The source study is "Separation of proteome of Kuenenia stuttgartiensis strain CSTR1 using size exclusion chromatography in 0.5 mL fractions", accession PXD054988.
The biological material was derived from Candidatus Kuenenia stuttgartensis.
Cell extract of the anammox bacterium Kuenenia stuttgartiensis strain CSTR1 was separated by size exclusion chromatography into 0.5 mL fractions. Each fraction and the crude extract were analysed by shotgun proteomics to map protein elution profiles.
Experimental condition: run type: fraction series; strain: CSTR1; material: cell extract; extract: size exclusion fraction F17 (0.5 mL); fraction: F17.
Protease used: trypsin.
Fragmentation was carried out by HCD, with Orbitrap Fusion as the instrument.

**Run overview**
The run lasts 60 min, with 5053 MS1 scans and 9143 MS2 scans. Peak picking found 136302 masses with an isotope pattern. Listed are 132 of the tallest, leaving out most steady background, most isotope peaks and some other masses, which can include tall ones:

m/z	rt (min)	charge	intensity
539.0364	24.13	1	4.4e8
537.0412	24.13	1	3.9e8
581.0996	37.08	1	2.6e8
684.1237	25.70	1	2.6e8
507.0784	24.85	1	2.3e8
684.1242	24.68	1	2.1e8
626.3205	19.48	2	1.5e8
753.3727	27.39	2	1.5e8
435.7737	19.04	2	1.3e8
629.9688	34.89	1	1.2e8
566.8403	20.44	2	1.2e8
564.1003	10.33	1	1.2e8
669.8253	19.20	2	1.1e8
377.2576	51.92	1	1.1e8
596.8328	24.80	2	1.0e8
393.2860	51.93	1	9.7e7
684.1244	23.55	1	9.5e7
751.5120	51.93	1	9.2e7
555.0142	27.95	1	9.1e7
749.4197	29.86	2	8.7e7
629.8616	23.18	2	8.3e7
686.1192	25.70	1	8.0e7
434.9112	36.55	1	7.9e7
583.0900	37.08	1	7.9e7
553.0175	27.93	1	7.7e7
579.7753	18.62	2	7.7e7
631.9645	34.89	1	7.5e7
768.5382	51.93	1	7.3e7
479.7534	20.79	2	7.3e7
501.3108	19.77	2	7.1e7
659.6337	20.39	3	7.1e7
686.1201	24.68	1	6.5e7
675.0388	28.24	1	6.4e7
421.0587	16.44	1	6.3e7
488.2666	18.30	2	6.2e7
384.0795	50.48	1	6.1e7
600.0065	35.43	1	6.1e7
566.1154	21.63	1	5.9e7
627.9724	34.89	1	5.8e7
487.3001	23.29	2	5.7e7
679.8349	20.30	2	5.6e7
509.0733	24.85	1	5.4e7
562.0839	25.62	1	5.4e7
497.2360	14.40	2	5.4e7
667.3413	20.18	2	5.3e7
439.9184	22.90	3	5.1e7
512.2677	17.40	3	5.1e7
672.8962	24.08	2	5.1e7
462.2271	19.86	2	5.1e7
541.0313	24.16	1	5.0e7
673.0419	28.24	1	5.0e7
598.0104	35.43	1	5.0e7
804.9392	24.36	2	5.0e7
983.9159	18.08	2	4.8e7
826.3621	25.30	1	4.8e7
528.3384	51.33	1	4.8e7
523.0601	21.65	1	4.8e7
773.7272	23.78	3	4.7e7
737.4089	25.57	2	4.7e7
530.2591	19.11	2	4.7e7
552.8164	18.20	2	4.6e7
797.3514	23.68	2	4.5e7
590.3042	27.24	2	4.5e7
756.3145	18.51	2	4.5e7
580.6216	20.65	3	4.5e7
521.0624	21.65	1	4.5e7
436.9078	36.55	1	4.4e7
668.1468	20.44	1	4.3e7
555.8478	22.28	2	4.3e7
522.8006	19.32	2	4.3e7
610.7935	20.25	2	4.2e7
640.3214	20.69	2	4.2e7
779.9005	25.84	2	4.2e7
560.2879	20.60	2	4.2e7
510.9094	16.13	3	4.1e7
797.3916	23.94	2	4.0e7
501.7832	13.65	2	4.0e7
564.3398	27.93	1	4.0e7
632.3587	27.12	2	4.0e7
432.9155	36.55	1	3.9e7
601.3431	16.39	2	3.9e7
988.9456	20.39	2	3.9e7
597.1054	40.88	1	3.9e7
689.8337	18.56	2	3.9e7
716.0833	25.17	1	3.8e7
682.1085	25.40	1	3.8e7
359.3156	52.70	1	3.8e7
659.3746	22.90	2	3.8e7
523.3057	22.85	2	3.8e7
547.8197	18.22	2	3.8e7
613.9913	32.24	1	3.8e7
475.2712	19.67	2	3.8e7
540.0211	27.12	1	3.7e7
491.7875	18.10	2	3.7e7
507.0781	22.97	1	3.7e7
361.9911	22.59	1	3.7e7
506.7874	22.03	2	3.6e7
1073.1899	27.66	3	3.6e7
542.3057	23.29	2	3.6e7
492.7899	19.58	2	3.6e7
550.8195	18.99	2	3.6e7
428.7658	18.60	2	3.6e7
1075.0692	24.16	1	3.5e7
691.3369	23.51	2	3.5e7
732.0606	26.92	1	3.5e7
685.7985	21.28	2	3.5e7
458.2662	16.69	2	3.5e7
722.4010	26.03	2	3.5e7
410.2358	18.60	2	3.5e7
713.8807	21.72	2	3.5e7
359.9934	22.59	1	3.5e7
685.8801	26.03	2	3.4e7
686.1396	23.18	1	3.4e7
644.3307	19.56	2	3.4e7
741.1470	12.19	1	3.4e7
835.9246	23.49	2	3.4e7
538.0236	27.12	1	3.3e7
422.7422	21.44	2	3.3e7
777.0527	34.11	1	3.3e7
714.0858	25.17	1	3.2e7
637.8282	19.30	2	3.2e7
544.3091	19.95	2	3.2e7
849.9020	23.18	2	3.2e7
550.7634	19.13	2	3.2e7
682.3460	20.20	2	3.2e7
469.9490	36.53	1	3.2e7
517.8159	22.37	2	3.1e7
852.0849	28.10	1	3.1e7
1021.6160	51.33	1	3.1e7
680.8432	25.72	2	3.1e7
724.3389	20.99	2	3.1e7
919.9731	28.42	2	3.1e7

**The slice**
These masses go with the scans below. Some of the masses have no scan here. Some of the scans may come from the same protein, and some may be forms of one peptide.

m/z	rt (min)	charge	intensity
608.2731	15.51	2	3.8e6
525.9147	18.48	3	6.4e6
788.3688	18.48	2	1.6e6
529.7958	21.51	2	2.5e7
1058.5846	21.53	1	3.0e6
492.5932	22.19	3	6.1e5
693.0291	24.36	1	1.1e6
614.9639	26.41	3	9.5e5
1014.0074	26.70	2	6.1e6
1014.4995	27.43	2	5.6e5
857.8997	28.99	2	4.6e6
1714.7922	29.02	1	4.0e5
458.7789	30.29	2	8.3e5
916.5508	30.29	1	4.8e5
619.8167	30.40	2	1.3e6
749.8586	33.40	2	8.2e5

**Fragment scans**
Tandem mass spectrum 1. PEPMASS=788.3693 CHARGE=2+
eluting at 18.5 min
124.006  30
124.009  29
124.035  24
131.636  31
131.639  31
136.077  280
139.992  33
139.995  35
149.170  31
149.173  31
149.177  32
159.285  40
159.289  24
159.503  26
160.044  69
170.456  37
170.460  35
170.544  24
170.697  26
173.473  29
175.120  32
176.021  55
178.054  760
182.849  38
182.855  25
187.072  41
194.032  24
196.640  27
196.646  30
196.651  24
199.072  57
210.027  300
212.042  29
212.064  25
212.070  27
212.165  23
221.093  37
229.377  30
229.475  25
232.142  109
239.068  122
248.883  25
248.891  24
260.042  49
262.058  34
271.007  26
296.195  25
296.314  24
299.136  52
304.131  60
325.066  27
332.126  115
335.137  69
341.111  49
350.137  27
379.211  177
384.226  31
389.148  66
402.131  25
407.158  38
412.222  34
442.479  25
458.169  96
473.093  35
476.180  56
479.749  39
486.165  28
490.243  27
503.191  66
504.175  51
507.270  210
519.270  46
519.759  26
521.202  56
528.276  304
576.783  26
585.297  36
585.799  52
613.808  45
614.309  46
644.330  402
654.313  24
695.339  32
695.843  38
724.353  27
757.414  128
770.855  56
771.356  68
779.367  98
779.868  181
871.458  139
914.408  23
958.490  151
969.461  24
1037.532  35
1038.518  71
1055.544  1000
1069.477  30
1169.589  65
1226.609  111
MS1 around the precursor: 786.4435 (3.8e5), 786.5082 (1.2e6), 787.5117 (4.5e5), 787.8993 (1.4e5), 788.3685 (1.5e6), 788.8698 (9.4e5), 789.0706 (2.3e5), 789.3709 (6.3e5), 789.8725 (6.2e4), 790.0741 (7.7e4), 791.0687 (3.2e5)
Peptide call: EGYGNPSNIHQFGR - 99%
Protein: cysteine desulfurase (nifS_2, A0A2C9CFH5, Kuenenia stuttgartiensis)
Ions assigned: [(175.120, "y1"), (232.142, "y2"), (379.211, "y3"), (507.270, "y4"), (644.330, "y5"), (757.414, "y6"), (871.458, "y7"), (958.490, "y8"), (479.749, "y8(2+)"), (1055.544, "y9"), (528.276, "y9(2+)"), (1169.589, "y10"), (585.297, "y10(2+)"), (1226.609, "y11"), (613.808, "y11(2+)"), (695.339, "y12(2+)"), (187.072, "b2"), (350.137, "b3"), (407.158, "b4"), (521.202, "b5"), (1069.477, "b10"), (490.243, "y4-NH3"), (1037.532, "y9-H2O"), (1038.518, "y9-NH3"), (519.270, "y9-H2O(2+)"), (519.759, "y9-NH3(2+)"), (576.783, "y10-NH3(2+)"), (332.126, "b3-H2O"), (389.148, "b4-H2O"), (503.191, "b5-H2O"), (504.175, "b5-NH3"), (914.408, "b9-H2O"), (779.367, "precursor-H2O(2+)"), (221.093, "GY internal"), (299.136, "NPS internal"), (335.137, "YGN internal"), (412.222, "PSNI internal"), (136.077, "immonium Y"), (585.799, "y10(2+) iso1"), (614.309, "y11(2+) iso1"), (695.843, "y12(2+) iso1"), (779.868, "precursor-H2O(2+) iso1")]

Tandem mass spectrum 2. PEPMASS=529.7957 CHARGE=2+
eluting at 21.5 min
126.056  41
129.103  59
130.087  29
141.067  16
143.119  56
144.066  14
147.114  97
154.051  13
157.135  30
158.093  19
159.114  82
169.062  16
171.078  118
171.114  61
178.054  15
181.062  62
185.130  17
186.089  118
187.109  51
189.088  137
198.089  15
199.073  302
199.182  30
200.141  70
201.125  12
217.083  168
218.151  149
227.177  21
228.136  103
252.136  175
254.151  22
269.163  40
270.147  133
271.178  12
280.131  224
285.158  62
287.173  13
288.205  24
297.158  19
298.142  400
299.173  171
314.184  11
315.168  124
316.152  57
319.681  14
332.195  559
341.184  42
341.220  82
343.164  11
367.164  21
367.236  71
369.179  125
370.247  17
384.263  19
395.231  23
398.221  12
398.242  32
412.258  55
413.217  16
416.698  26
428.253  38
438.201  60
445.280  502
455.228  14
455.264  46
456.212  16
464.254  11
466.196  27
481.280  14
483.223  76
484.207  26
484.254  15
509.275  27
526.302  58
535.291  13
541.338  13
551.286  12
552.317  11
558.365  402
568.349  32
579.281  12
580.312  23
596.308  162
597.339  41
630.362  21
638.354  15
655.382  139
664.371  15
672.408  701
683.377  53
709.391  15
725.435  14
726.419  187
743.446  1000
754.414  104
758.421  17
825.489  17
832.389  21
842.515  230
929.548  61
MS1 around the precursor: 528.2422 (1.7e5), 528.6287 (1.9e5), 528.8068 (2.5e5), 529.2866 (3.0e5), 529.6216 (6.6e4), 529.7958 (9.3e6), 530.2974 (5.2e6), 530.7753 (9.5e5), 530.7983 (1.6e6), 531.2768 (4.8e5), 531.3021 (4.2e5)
Peptide call: ESVANLINAK - 99%
Protein: cysteine desulfurase (nifS_2, A0A2C9CFH5, Kuenenia stuttgartiensis)
Ions assigned: [(147.114, "y1"), (218.151, "y2"), (332.195, "y3"), (445.280, "y4"), (558.365, "y5"), (672.408, "y6"), (743.446, "y7"), (842.515, "y8"), (929.548, "y9"), (217.083, "b2"), (316.152, "b3"), (129.103, "y1-H2O"), (130.087, "y1-NH3"), (200.141, "y2-H2O"), (201.125, "y2-NH3"), (314.184, "y3-H2O"), (315.168, "y3-NH3"), (428.253, "y4-NH3"), (541.338, "y5-NH3"), (655.382, "y6-NH3"), (726.419, "y7-NH3"), (825.489, "y8-NH3"), (199.073, "b2-H2O"), (298.142, "b3-H2O"), (369.179, "b4-H2O"), (483.223, "b5-H2O"), (484.207, "b5-NH3"), (596.308, "b6-H2O"), (709.391, "b7-H2O"), (189.088, "a2"), (143.119, "VA-CO internal"), (158.093, "AN-CO internal"), (159.114, "SV-CO internal"), (171.114, "VA internal"), (186.089, "AN internal"), (187.109, "SV internal"), (199.182, "LI-CO internal"), (227.177, "LI internal"), (228.136, "NL internal"), (285.158, "VAN internal"), (299.173, "ANL internal"), (341.220, "NLI internal"), (398.242, "VANL internal"), (412.258, "ANLI internal"), (455.264, "NLIN internal")]

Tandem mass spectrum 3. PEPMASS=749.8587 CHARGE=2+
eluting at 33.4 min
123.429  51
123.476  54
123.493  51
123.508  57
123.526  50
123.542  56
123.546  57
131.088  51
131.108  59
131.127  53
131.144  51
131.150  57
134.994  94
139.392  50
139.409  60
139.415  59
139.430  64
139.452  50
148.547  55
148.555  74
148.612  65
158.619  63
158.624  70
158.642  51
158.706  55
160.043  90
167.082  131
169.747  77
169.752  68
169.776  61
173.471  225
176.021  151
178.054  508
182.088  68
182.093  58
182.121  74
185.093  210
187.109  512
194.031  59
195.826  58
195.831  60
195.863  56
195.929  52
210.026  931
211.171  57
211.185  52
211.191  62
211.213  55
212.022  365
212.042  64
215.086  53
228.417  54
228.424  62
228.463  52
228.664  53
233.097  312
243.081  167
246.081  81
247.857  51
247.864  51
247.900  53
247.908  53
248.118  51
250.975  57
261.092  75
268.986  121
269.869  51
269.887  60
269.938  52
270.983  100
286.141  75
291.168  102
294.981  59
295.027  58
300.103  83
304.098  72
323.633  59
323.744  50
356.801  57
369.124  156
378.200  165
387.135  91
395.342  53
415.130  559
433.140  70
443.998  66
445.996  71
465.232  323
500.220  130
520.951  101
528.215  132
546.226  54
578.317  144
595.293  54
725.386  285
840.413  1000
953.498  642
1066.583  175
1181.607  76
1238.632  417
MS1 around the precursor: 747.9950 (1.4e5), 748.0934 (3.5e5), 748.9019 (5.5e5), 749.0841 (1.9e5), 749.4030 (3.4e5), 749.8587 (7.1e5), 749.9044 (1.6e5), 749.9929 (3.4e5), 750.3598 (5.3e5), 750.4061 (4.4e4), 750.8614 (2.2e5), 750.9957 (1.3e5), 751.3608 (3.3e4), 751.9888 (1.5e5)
Peptide call: EMGDLIDFLSSGSK - 99%
Protein: Small heat shock protein-like protein (hsp_3, A0A2C9CGA0, Kuenenia stuttgartiensis)
Ions assigned: [(291.168, "y3"), (378.200, "y4"), (465.232, "y5"), (578.317, "y6"), (725.386, "y7"), (840.413, "y8"), (953.498, "y9"), (1066.583, "y10"), (1181.607, "y11"), (1238.632, "y12"), (261.092, "b2"), (433.140, "b4"), (546.226, "b5"), (243.081, "b2-H2O"), (300.103, "b3-H2O"), (415.130, "b4-H2O"), (528.215, "b5-H2O"), (233.097, "a2"), (286.141, "GDL internal"), (304.098, "MGD internal")]

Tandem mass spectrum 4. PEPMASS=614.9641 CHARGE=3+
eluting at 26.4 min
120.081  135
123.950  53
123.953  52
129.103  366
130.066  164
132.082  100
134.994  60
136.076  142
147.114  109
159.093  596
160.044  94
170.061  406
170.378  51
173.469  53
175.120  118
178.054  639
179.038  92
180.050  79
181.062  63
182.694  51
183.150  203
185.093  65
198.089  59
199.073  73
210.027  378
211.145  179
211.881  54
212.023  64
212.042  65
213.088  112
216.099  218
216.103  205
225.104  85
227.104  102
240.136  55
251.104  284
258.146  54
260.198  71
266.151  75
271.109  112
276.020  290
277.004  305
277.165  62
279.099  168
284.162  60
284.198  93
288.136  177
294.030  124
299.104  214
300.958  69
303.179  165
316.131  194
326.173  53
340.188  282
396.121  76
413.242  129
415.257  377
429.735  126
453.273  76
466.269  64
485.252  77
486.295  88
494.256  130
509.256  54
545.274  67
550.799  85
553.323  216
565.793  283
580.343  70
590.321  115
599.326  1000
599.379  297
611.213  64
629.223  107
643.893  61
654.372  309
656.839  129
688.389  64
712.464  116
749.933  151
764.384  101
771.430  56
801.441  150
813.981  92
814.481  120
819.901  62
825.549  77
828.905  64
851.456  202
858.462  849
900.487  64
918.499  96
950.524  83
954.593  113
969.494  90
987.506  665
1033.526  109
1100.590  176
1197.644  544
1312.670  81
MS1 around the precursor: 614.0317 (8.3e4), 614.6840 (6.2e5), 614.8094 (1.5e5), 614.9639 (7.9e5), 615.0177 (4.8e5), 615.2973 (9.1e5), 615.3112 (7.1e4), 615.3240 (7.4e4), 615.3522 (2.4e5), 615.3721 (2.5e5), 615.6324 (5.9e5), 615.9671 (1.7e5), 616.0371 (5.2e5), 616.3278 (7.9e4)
Peptide call: WENTDPLEGFTHIQR - 99%
Protein: Small heat shock protein-like protein (hsp_3, A0A2C9CGA0, Kuenenia stuttgartiensis)
Ions assigned: [(175.120, "y1"), (303.179, "y2"), (553.323, "y4"), (277.165, "y4(2+)"), (654.372, "y5"), (801.441, "y6"), (858.462, "y7"), (429.735, "y7(2+)"), (987.506, "y8"), (494.256, "y8(2+)"), (1100.590, "y9"), (550.799, "y9(2+)"), (1197.644, "y10"), (599.326, "y10(2+)"), (1312.670, "y11"), (656.839, "y11(2+)"), (764.384, "y13(2+)"), (828.905, "y14(2+)"), (316.131, "b2"), (969.494, "y8-H2O"), (485.252, "y8-H2O(2+)"), (590.321, "y10-H2O(2+)"), (819.901, "y14-H2O(2+)"), (629.223, "b5-NH3"), (288.136, "a2"), (326.173, "DPL internal"), (340.188, "PLE internal"), (120.081, "immonium F"), (159.093, "immonium W")]

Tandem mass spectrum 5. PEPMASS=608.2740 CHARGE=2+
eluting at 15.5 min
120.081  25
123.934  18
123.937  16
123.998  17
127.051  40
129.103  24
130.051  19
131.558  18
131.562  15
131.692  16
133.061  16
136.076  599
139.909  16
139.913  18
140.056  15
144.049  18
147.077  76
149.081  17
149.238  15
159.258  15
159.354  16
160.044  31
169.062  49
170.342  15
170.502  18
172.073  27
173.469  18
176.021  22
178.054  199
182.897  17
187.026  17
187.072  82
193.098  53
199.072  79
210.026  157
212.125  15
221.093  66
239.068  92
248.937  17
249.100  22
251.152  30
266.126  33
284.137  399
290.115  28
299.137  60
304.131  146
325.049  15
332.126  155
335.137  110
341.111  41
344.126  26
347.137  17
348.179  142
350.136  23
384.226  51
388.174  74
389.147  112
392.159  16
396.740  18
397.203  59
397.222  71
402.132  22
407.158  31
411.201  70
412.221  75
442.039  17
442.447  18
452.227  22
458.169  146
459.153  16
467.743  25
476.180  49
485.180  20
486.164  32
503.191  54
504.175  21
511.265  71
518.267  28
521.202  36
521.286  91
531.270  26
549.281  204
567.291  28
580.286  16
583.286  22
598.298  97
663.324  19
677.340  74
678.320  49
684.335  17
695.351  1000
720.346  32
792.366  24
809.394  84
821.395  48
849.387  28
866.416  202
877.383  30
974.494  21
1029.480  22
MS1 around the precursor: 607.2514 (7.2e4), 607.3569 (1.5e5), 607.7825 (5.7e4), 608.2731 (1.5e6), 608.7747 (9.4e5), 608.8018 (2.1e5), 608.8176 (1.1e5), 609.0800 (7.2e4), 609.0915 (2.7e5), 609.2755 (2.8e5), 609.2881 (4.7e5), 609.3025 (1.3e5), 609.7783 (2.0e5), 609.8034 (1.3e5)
Relative to scan 1, the neutral mass is about 360.19 Da lighter. Recurring here: scan 1's b2, b3, b4 and b5. Moved by the same mass: scan 1's y4 to 147.077 (y1 here), y5 to 284.137 (y2 here), y6 to 397.222 (y3 here), y7 to 511.265 (y4 here), y8 to 598.298 (y5 here).
Peptide call: EGYGNPSNIHQ - 99%
Protein: cysteine desulfurase (nifS_2, A0A2C9CFH5, Kuenenia stuttgartiensis)
Ions assigned: [(147.077, "y1"), (284.137, "y2"), (397.222, "y3"), (511.265, "y4"), (598.298, "y5"), (695.351, "y6"), (348.179, "y6(2+)"), (809.394, "y7"), (866.416, "y8"), (1029.480, "y9"), (187.072, "b2"), (350.136, "b3"), (407.158, "b4"), (521.202, "b5"), (130.051, "y1-NH3"), (266.126, "y2-H2O"), (580.286, "y5-H2O"), (677.340, "y6-H2O"), (678.320, "y6-NH3"), (792.366, "y7-NH3"), (849.387, "y8-NH3"), (169.062, "b2-H2O"), (332.126, "b3-H2O"), (389.147, "b4-H2O"), (503.191, "b5-H2O"), (504.175, "b5-NH3"), (172.073, "GN internal"), (193.098, "GY-CO internal"), (221.093, "GY internal"), (251.152, "IH internal"), (299.137, "NPS internal"), (335.137, "YGN internal"), (392.159, "GYGN internal"), (412.221, "PSNI internal"), (452.227, "SNIH internal"), (549.281, "PSNIH internal"), (136.076, "immonium Y")]

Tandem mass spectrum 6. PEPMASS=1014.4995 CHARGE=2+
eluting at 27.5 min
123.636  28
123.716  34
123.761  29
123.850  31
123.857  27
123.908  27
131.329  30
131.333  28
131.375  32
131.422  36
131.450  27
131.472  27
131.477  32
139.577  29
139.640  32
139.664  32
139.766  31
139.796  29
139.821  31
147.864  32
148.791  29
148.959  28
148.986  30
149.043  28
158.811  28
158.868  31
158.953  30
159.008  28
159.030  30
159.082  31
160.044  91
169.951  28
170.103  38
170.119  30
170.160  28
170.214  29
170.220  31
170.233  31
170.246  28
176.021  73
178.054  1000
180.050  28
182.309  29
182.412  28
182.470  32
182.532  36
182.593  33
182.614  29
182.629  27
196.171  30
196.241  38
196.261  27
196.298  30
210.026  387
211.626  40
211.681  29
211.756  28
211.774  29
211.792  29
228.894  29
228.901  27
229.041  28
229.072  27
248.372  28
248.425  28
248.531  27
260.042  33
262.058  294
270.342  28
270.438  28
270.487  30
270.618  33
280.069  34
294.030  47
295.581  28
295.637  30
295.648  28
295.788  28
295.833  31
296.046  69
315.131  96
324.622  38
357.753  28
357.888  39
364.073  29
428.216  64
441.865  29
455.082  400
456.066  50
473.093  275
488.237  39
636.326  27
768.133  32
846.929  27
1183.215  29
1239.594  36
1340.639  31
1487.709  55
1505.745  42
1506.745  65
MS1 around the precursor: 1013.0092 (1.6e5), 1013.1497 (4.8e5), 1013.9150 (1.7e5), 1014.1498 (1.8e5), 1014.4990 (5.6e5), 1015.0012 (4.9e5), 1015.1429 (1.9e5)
Peptide call: none found

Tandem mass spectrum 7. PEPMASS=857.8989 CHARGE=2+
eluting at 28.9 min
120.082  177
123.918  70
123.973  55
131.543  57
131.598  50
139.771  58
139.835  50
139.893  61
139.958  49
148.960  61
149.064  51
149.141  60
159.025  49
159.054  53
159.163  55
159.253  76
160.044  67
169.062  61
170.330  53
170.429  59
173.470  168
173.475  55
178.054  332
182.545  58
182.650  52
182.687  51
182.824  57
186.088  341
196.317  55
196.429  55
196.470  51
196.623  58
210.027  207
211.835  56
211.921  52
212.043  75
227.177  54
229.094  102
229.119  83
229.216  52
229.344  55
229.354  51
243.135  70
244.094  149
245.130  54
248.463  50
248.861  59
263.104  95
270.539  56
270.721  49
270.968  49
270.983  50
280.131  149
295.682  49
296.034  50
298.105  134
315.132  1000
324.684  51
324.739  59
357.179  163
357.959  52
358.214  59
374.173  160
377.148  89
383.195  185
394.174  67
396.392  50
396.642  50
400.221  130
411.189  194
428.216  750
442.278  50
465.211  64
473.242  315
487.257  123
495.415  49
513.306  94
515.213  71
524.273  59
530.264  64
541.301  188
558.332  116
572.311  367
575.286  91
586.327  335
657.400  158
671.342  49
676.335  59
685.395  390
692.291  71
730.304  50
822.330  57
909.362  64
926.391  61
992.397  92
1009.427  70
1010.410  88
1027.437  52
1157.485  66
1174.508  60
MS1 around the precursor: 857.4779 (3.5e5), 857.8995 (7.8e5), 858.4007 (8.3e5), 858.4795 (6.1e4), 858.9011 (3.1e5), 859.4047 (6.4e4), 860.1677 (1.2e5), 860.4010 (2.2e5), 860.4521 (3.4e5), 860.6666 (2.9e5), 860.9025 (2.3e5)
Peptide call: ANEIIFTSSGTEANNF - 98%
Protein: cysteine desulfurase (nifS_2, A0A2C9CFH5, Kuenenia stuttgartiensis)
Ions assigned: [(280.131, "y2"), (394.174, "y3"), (465.211, "y4"), (926.391, "y9"), (1027.437, "y10"), (1174.508, "y11"), (186.088, "b2"), (315.132, "b3"), (428.216, "b4"), (541.301, "b5"), (263.104, "y2-NH3"), (377.148, "y3-NH3"), (822.330, "y8-NH3"), (909.362, "y9-NH3"), (1009.427, "y10-H2O"), (1010.410, "y10-NH3"), (1157.485, "y11-NH3"), (169.062, "b2-NH3"), (298.105, "b3-NH3"), (411.189, "b4-NH3"), (524.273, "b5-NH3"), (671.342, "b6-NH3"), (400.221, "a4"), (513.306, "a5"), (357.179, "NEI internal"), (120.082, "immonium F")]

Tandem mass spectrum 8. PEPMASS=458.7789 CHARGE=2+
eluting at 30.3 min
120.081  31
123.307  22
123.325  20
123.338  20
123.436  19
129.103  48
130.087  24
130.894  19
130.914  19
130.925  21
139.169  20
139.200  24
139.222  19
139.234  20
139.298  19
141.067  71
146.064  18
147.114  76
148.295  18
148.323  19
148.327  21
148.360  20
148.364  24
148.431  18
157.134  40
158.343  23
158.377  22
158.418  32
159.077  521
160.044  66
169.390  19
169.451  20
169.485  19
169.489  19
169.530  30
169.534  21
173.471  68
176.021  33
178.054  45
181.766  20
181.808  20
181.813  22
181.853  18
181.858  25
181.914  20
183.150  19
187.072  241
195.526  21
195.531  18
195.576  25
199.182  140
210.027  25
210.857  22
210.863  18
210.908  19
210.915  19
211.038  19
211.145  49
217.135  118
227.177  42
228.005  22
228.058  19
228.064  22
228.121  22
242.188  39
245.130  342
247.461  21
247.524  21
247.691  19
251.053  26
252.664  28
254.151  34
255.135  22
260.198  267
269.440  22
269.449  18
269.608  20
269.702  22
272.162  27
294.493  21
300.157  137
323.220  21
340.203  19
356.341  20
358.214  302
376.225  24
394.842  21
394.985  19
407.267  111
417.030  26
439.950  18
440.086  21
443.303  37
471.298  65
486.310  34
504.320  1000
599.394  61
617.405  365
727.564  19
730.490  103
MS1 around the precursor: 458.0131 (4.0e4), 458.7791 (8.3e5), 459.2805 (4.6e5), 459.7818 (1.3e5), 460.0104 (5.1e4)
Peptide call: DAIIPFLK - 99%
Protein: cysteine desulfurase (nifS_2, A0A2C9CFH5, Kuenenia stuttgartiensis)
Ions assigned: [(147.114, "y1"), (260.198, "y2"), (407.267, "y3"), (504.320, "y4"), (252.664, "y4(2+)"), (617.405, "y5"), (730.490, "y6"), (187.072, "b2"), (300.157, "b3"), (129.103, "y1-H2O"), (130.087, "y1-NH3"), (242.188, "y2-H2O"), (486.310, "y4-H2O"), (159.077, "a2"), (272.162, "a3"), (183.150, "IP-CO internal"), (199.182, "II-CO internal"), (211.145, "IP internal"), (217.135, "PF-CO internal"), (227.177, "II internal"), (245.130, "PF internal"), (358.214, "IPF internal"), (471.298, "IIPF internal"), (120.081, "immonium F")]

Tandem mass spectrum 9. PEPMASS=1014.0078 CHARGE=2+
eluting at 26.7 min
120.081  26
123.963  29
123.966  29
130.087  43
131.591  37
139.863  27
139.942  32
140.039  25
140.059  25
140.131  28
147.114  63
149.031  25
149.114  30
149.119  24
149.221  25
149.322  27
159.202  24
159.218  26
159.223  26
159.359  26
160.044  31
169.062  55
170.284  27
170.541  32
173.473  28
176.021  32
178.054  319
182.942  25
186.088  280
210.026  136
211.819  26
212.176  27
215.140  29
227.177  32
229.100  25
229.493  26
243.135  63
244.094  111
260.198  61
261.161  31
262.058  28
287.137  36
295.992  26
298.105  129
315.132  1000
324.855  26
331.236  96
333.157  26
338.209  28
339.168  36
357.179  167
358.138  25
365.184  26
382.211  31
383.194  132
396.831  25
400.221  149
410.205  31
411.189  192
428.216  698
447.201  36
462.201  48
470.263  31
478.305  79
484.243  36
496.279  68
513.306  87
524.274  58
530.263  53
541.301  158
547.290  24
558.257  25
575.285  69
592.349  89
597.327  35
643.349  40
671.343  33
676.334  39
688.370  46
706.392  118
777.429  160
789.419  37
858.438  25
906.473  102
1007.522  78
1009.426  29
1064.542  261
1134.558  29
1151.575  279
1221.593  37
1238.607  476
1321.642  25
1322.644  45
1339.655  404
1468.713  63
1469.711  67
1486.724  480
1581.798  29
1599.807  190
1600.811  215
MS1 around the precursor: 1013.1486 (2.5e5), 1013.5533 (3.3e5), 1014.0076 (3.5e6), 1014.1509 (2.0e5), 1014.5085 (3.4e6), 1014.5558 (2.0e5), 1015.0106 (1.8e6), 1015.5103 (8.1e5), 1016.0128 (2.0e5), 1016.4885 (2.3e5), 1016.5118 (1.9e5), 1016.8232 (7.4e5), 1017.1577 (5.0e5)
Relative to scan 7, the neutral mass is about 312.22 Da heavier. The peaks in common include scan 7's b2, b3, b4 and b5. Shifted by that mass: that scan's y2 to 592.349 (y5 here), y3 to 706.392 (y6 here), y4 to 777.429 (y7 here), y9 to 1238.607 (y12 here), y10 to 1339.655 (y13 here).
Peptide call: ANEIIFTSSGTEANNFAIK - 99%
Protein: cysteine desulfurase (nifS_2, A0A2C9CFH5, Kuenenia stuttgartiensis)
Ions assigned: [(147.114, "y1"), (260.198, "y2"), (331.236, "y3"), (478.305, "y4"), (592.349, "y5"), (706.392, "y6"), (777.429, "y7"), (906.473, "y8"), (1007.522, "y9"), (1064.542, "y10"), (1151.575, "y11"), (1238.607, "y12"), (1339.655, "y13"), (1486.724, "y14"), (1599.807, "y15"), (186.088, "b2"), (315.132, "b3"), (428.216, "b4"), (541.301, "b5"), (688.370, "b6"), (789.419, "b7"), (1321.642, "b13"), (130.087, "y1-NH3"), (1134.558, "y11-NH3"), (1468.713, "y14-H2O"), (1469.711, "y14-NH3"), (1581.798, "y15-H2O"), (169.062, "b2-NH3"), (298.105, "b3-NH3"), (410.205, "b4-H2O"), (411.189, "b4-NH3"), (524.274, "b5-NH3"), (671.343, "b6-NH3"), (858.438, "b8-H2O"), (287.137, "a3"), (400.221, "a4"), (513.306, "a5"), (215.140, "EI-CO internal"), (227.177, "II internal"), (243.135, "EI internal"), (244.094, "NE internal"), (261.161, "IF internal"), (333.157, "NFA internal"), (339.168, "NEI-H2O internal"), (357.179, "NEI internal"), (447.201, "ANNF internal"), (470.263, "NEII internal"), (120.081, "immonium F"), (1600.811, "y15 iso1")]

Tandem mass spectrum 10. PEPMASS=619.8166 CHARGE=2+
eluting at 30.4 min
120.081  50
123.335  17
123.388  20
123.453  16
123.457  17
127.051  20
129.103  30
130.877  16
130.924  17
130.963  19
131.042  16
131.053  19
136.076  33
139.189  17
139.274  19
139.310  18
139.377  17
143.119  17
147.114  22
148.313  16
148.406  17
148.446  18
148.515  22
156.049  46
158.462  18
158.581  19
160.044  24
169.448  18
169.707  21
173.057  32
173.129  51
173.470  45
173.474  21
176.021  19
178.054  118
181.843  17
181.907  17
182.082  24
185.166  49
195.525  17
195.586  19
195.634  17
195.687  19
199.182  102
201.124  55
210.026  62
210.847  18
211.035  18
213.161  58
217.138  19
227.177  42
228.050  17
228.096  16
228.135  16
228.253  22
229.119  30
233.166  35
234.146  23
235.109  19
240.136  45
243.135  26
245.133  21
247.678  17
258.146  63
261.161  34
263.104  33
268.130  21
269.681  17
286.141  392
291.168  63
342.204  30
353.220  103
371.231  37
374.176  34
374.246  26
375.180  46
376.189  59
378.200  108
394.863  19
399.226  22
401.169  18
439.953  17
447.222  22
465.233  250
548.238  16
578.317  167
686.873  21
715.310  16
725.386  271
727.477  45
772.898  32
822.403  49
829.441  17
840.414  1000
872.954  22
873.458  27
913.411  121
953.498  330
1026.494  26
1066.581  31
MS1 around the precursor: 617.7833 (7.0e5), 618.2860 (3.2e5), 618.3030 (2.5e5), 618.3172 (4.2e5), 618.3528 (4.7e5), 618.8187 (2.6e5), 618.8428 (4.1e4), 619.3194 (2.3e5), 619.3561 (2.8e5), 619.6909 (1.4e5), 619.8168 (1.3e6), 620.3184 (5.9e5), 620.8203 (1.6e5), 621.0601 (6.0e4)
Against scan 3, this peptide measures about 260.08 Da lighter. Shared peaks include scan 3's y3, y4, y5, y6, y7, y8, y9 and y10. Shifted by that mass: that scan's b4 to 173.057 (b2 here), b5 to 286.141 (b3 here).
Peptide call: GDLIDFLSSGSK - 99%
Protein: Small heat shock protein-like protein (hsp_3, A0A2C9CGA0, Kuenenia stuttgartiensis)
Ions assigned: [(147.114, "y1"), (234.146, "y2"), (291.168, "y3"), (378.200, "y4"), (465.233, "y5"), (578.317, "y6"), (725.386, "y7"), (840.414, "y8"), (953.498, "y9"), (1066.581, "y10"), (173.057, "b2"), (286.141, "b3"), (399.226, "b4"), (129.103, "y1-H2O"), (447.222, "y5-H2O"), (822.403, "y8-H2O"), (268.130, "b3-H2O"), (258.146, "a3"), (371.231, "a4"), (173.129, "LS-CO internal"), (199.182, "LI-CO internal"), (201.124, "LS internal"), (227.177, "LI internal"), (229.119, "DL internal"), (233.166, "FL-CO internal"), (235.109, "DF-CO internal"), (261.161, "FL internal"), (263.104, "DF internal"), (342.204, "DLI internal"), (376.189, "IDF internal"), (120.081, "immonium F")]

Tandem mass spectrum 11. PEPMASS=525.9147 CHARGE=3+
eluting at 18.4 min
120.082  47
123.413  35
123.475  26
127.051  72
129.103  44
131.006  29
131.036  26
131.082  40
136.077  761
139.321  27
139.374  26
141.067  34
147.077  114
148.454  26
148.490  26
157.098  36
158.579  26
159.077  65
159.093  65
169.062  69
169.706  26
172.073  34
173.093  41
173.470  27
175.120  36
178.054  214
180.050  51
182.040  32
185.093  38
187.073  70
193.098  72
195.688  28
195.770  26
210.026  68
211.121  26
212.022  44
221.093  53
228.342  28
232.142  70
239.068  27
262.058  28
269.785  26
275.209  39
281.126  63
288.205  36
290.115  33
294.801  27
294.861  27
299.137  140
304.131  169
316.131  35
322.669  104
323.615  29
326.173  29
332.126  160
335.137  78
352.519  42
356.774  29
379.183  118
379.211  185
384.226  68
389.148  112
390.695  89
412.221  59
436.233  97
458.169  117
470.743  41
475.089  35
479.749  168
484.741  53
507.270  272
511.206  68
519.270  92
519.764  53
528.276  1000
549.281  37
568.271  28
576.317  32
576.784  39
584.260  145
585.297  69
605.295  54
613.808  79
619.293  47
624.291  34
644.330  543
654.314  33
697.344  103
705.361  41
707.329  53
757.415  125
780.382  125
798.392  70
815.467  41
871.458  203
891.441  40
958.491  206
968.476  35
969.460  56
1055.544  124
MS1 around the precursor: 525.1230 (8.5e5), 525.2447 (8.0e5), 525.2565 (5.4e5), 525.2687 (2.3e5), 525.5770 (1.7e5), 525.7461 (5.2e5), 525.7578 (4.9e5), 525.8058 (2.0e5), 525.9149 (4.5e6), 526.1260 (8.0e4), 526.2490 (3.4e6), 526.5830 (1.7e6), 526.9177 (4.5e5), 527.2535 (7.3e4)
Same neutral mass as scan 1, in a different charge state and at about the same time. The peaks in common include that scan's y6, y7, y8, y8(2+), y9, y9(2+), y10(2+) and y11(2+).
Peptide call: EGYGNPSNIHQFGR - 99%
Protein: cysteine desulfurase (nifS_2, A0A2C9CFH5, Kuenenia stuttgartiensis)
Ions assigned: [(175.120, "y1"), (232.142, "y2"), (379.211, "y3"), (507.270, "y4"), (644.330, "y5"), (322.669, "y5(2+)"), (757.415, "y6"), (871.458, "y7"), (436.233, "y7(2+)"), (958.491, "y8"), (479.749, "y8(2+)"), (1055.544, "y9"), (528.276, "y9(2+)"), (585.297, "y10(2+)"), (613.808, "y11(2+)"), (187.073, "b2"), (470.743, "y8-H2O(2+)"), (519.270, "y9-H2O(2+)"), (519.764, "y9-NH3(2+)"), (576.784, "y10-NH3(2+)"), (605.295, "y11-NH3(2+)"), (169.062, "b2-H2O"), (332.126, "b3-H2O"), (389.148, "b4-H2O"), (159.077, "a2"), (157.098, "PS-CO internal"), (172.073, "GN internal"), (185.093, "PS internal"), (193.098, "GY-CO internal"), (221.093, "GY internal"), (281.126, "NPS-H2O internal"), (299.137, "NPS internal"), (335.137, "YGN internal"), (412.221, "PSNI internal"), (549.281, "PSNIH internal"), (120.082, "immonium F"), (136.077, "immonium Y")]

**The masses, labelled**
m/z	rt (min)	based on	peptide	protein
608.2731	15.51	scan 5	EGYGNPSNIHQ	cysteine desulfurase (A0A2C9CFH5)
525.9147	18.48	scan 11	EGYGNPSNIHQFGR	cysteine desulfurase (A0A2C9CFH5)
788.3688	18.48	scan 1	EGYGNPSNIHQFGR	cysteine desulfurase (A0A2C9CFH5)
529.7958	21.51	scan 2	ESVANLINAK	cysteine desulfurase (A0A2C9CFH5)
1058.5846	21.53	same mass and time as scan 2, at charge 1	ESVANLINAK	cysteine desulfurase (A0A2C9CFH5)
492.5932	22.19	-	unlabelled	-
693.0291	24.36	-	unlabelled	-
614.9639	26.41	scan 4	WENTDPLEGFTHIQR	Small heat shock protein-like protein (A0A2C9CGA0)
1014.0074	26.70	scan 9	ANEIIFTSSGTEANNFAIK	cysteine desulfurase (A0A2C9CFH5)
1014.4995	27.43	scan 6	unlabelled	-
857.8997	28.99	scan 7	ANEIIFTSSGTEANNF	cysteine desulfurase (A0A2C9CFH5)
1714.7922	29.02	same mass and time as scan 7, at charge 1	ANEIIFTSSGTEANNF	cysteine desulfurase (A0A2C9CFH5)
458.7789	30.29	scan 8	DAIIPFLK	cysteine desulfurase (A0A2C9CFH5)
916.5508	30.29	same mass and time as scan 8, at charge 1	DAIIPFLK	cysteine desulfurase (A0A2C9CFH5)
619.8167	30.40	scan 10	GDLIDFLSSGSK	Small heat shock protein-like protein (A0A2C9CGA0)
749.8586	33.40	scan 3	EMGDLIDFLSSGSK	Small heat shock protein-like protein (A0A2C9CGA0)

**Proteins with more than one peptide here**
- Scans 1, 2, 5, 7, 8, 9 and 11: 6 peptides of cysteine desulfurase (nifS_2, A0A2C9CFH5, Kuenenia stuttgartiensis). These scans cover residues 20-41 and 52-80 of its 387 residues.
- Scans 3, 4 and 10: 3 peptides of Small heat shock protein-like protein (hsp_3, A0A2C9CGA0, Kuenenia stuttgartiensis). These scans cover residues 6-34 of its 149 residues.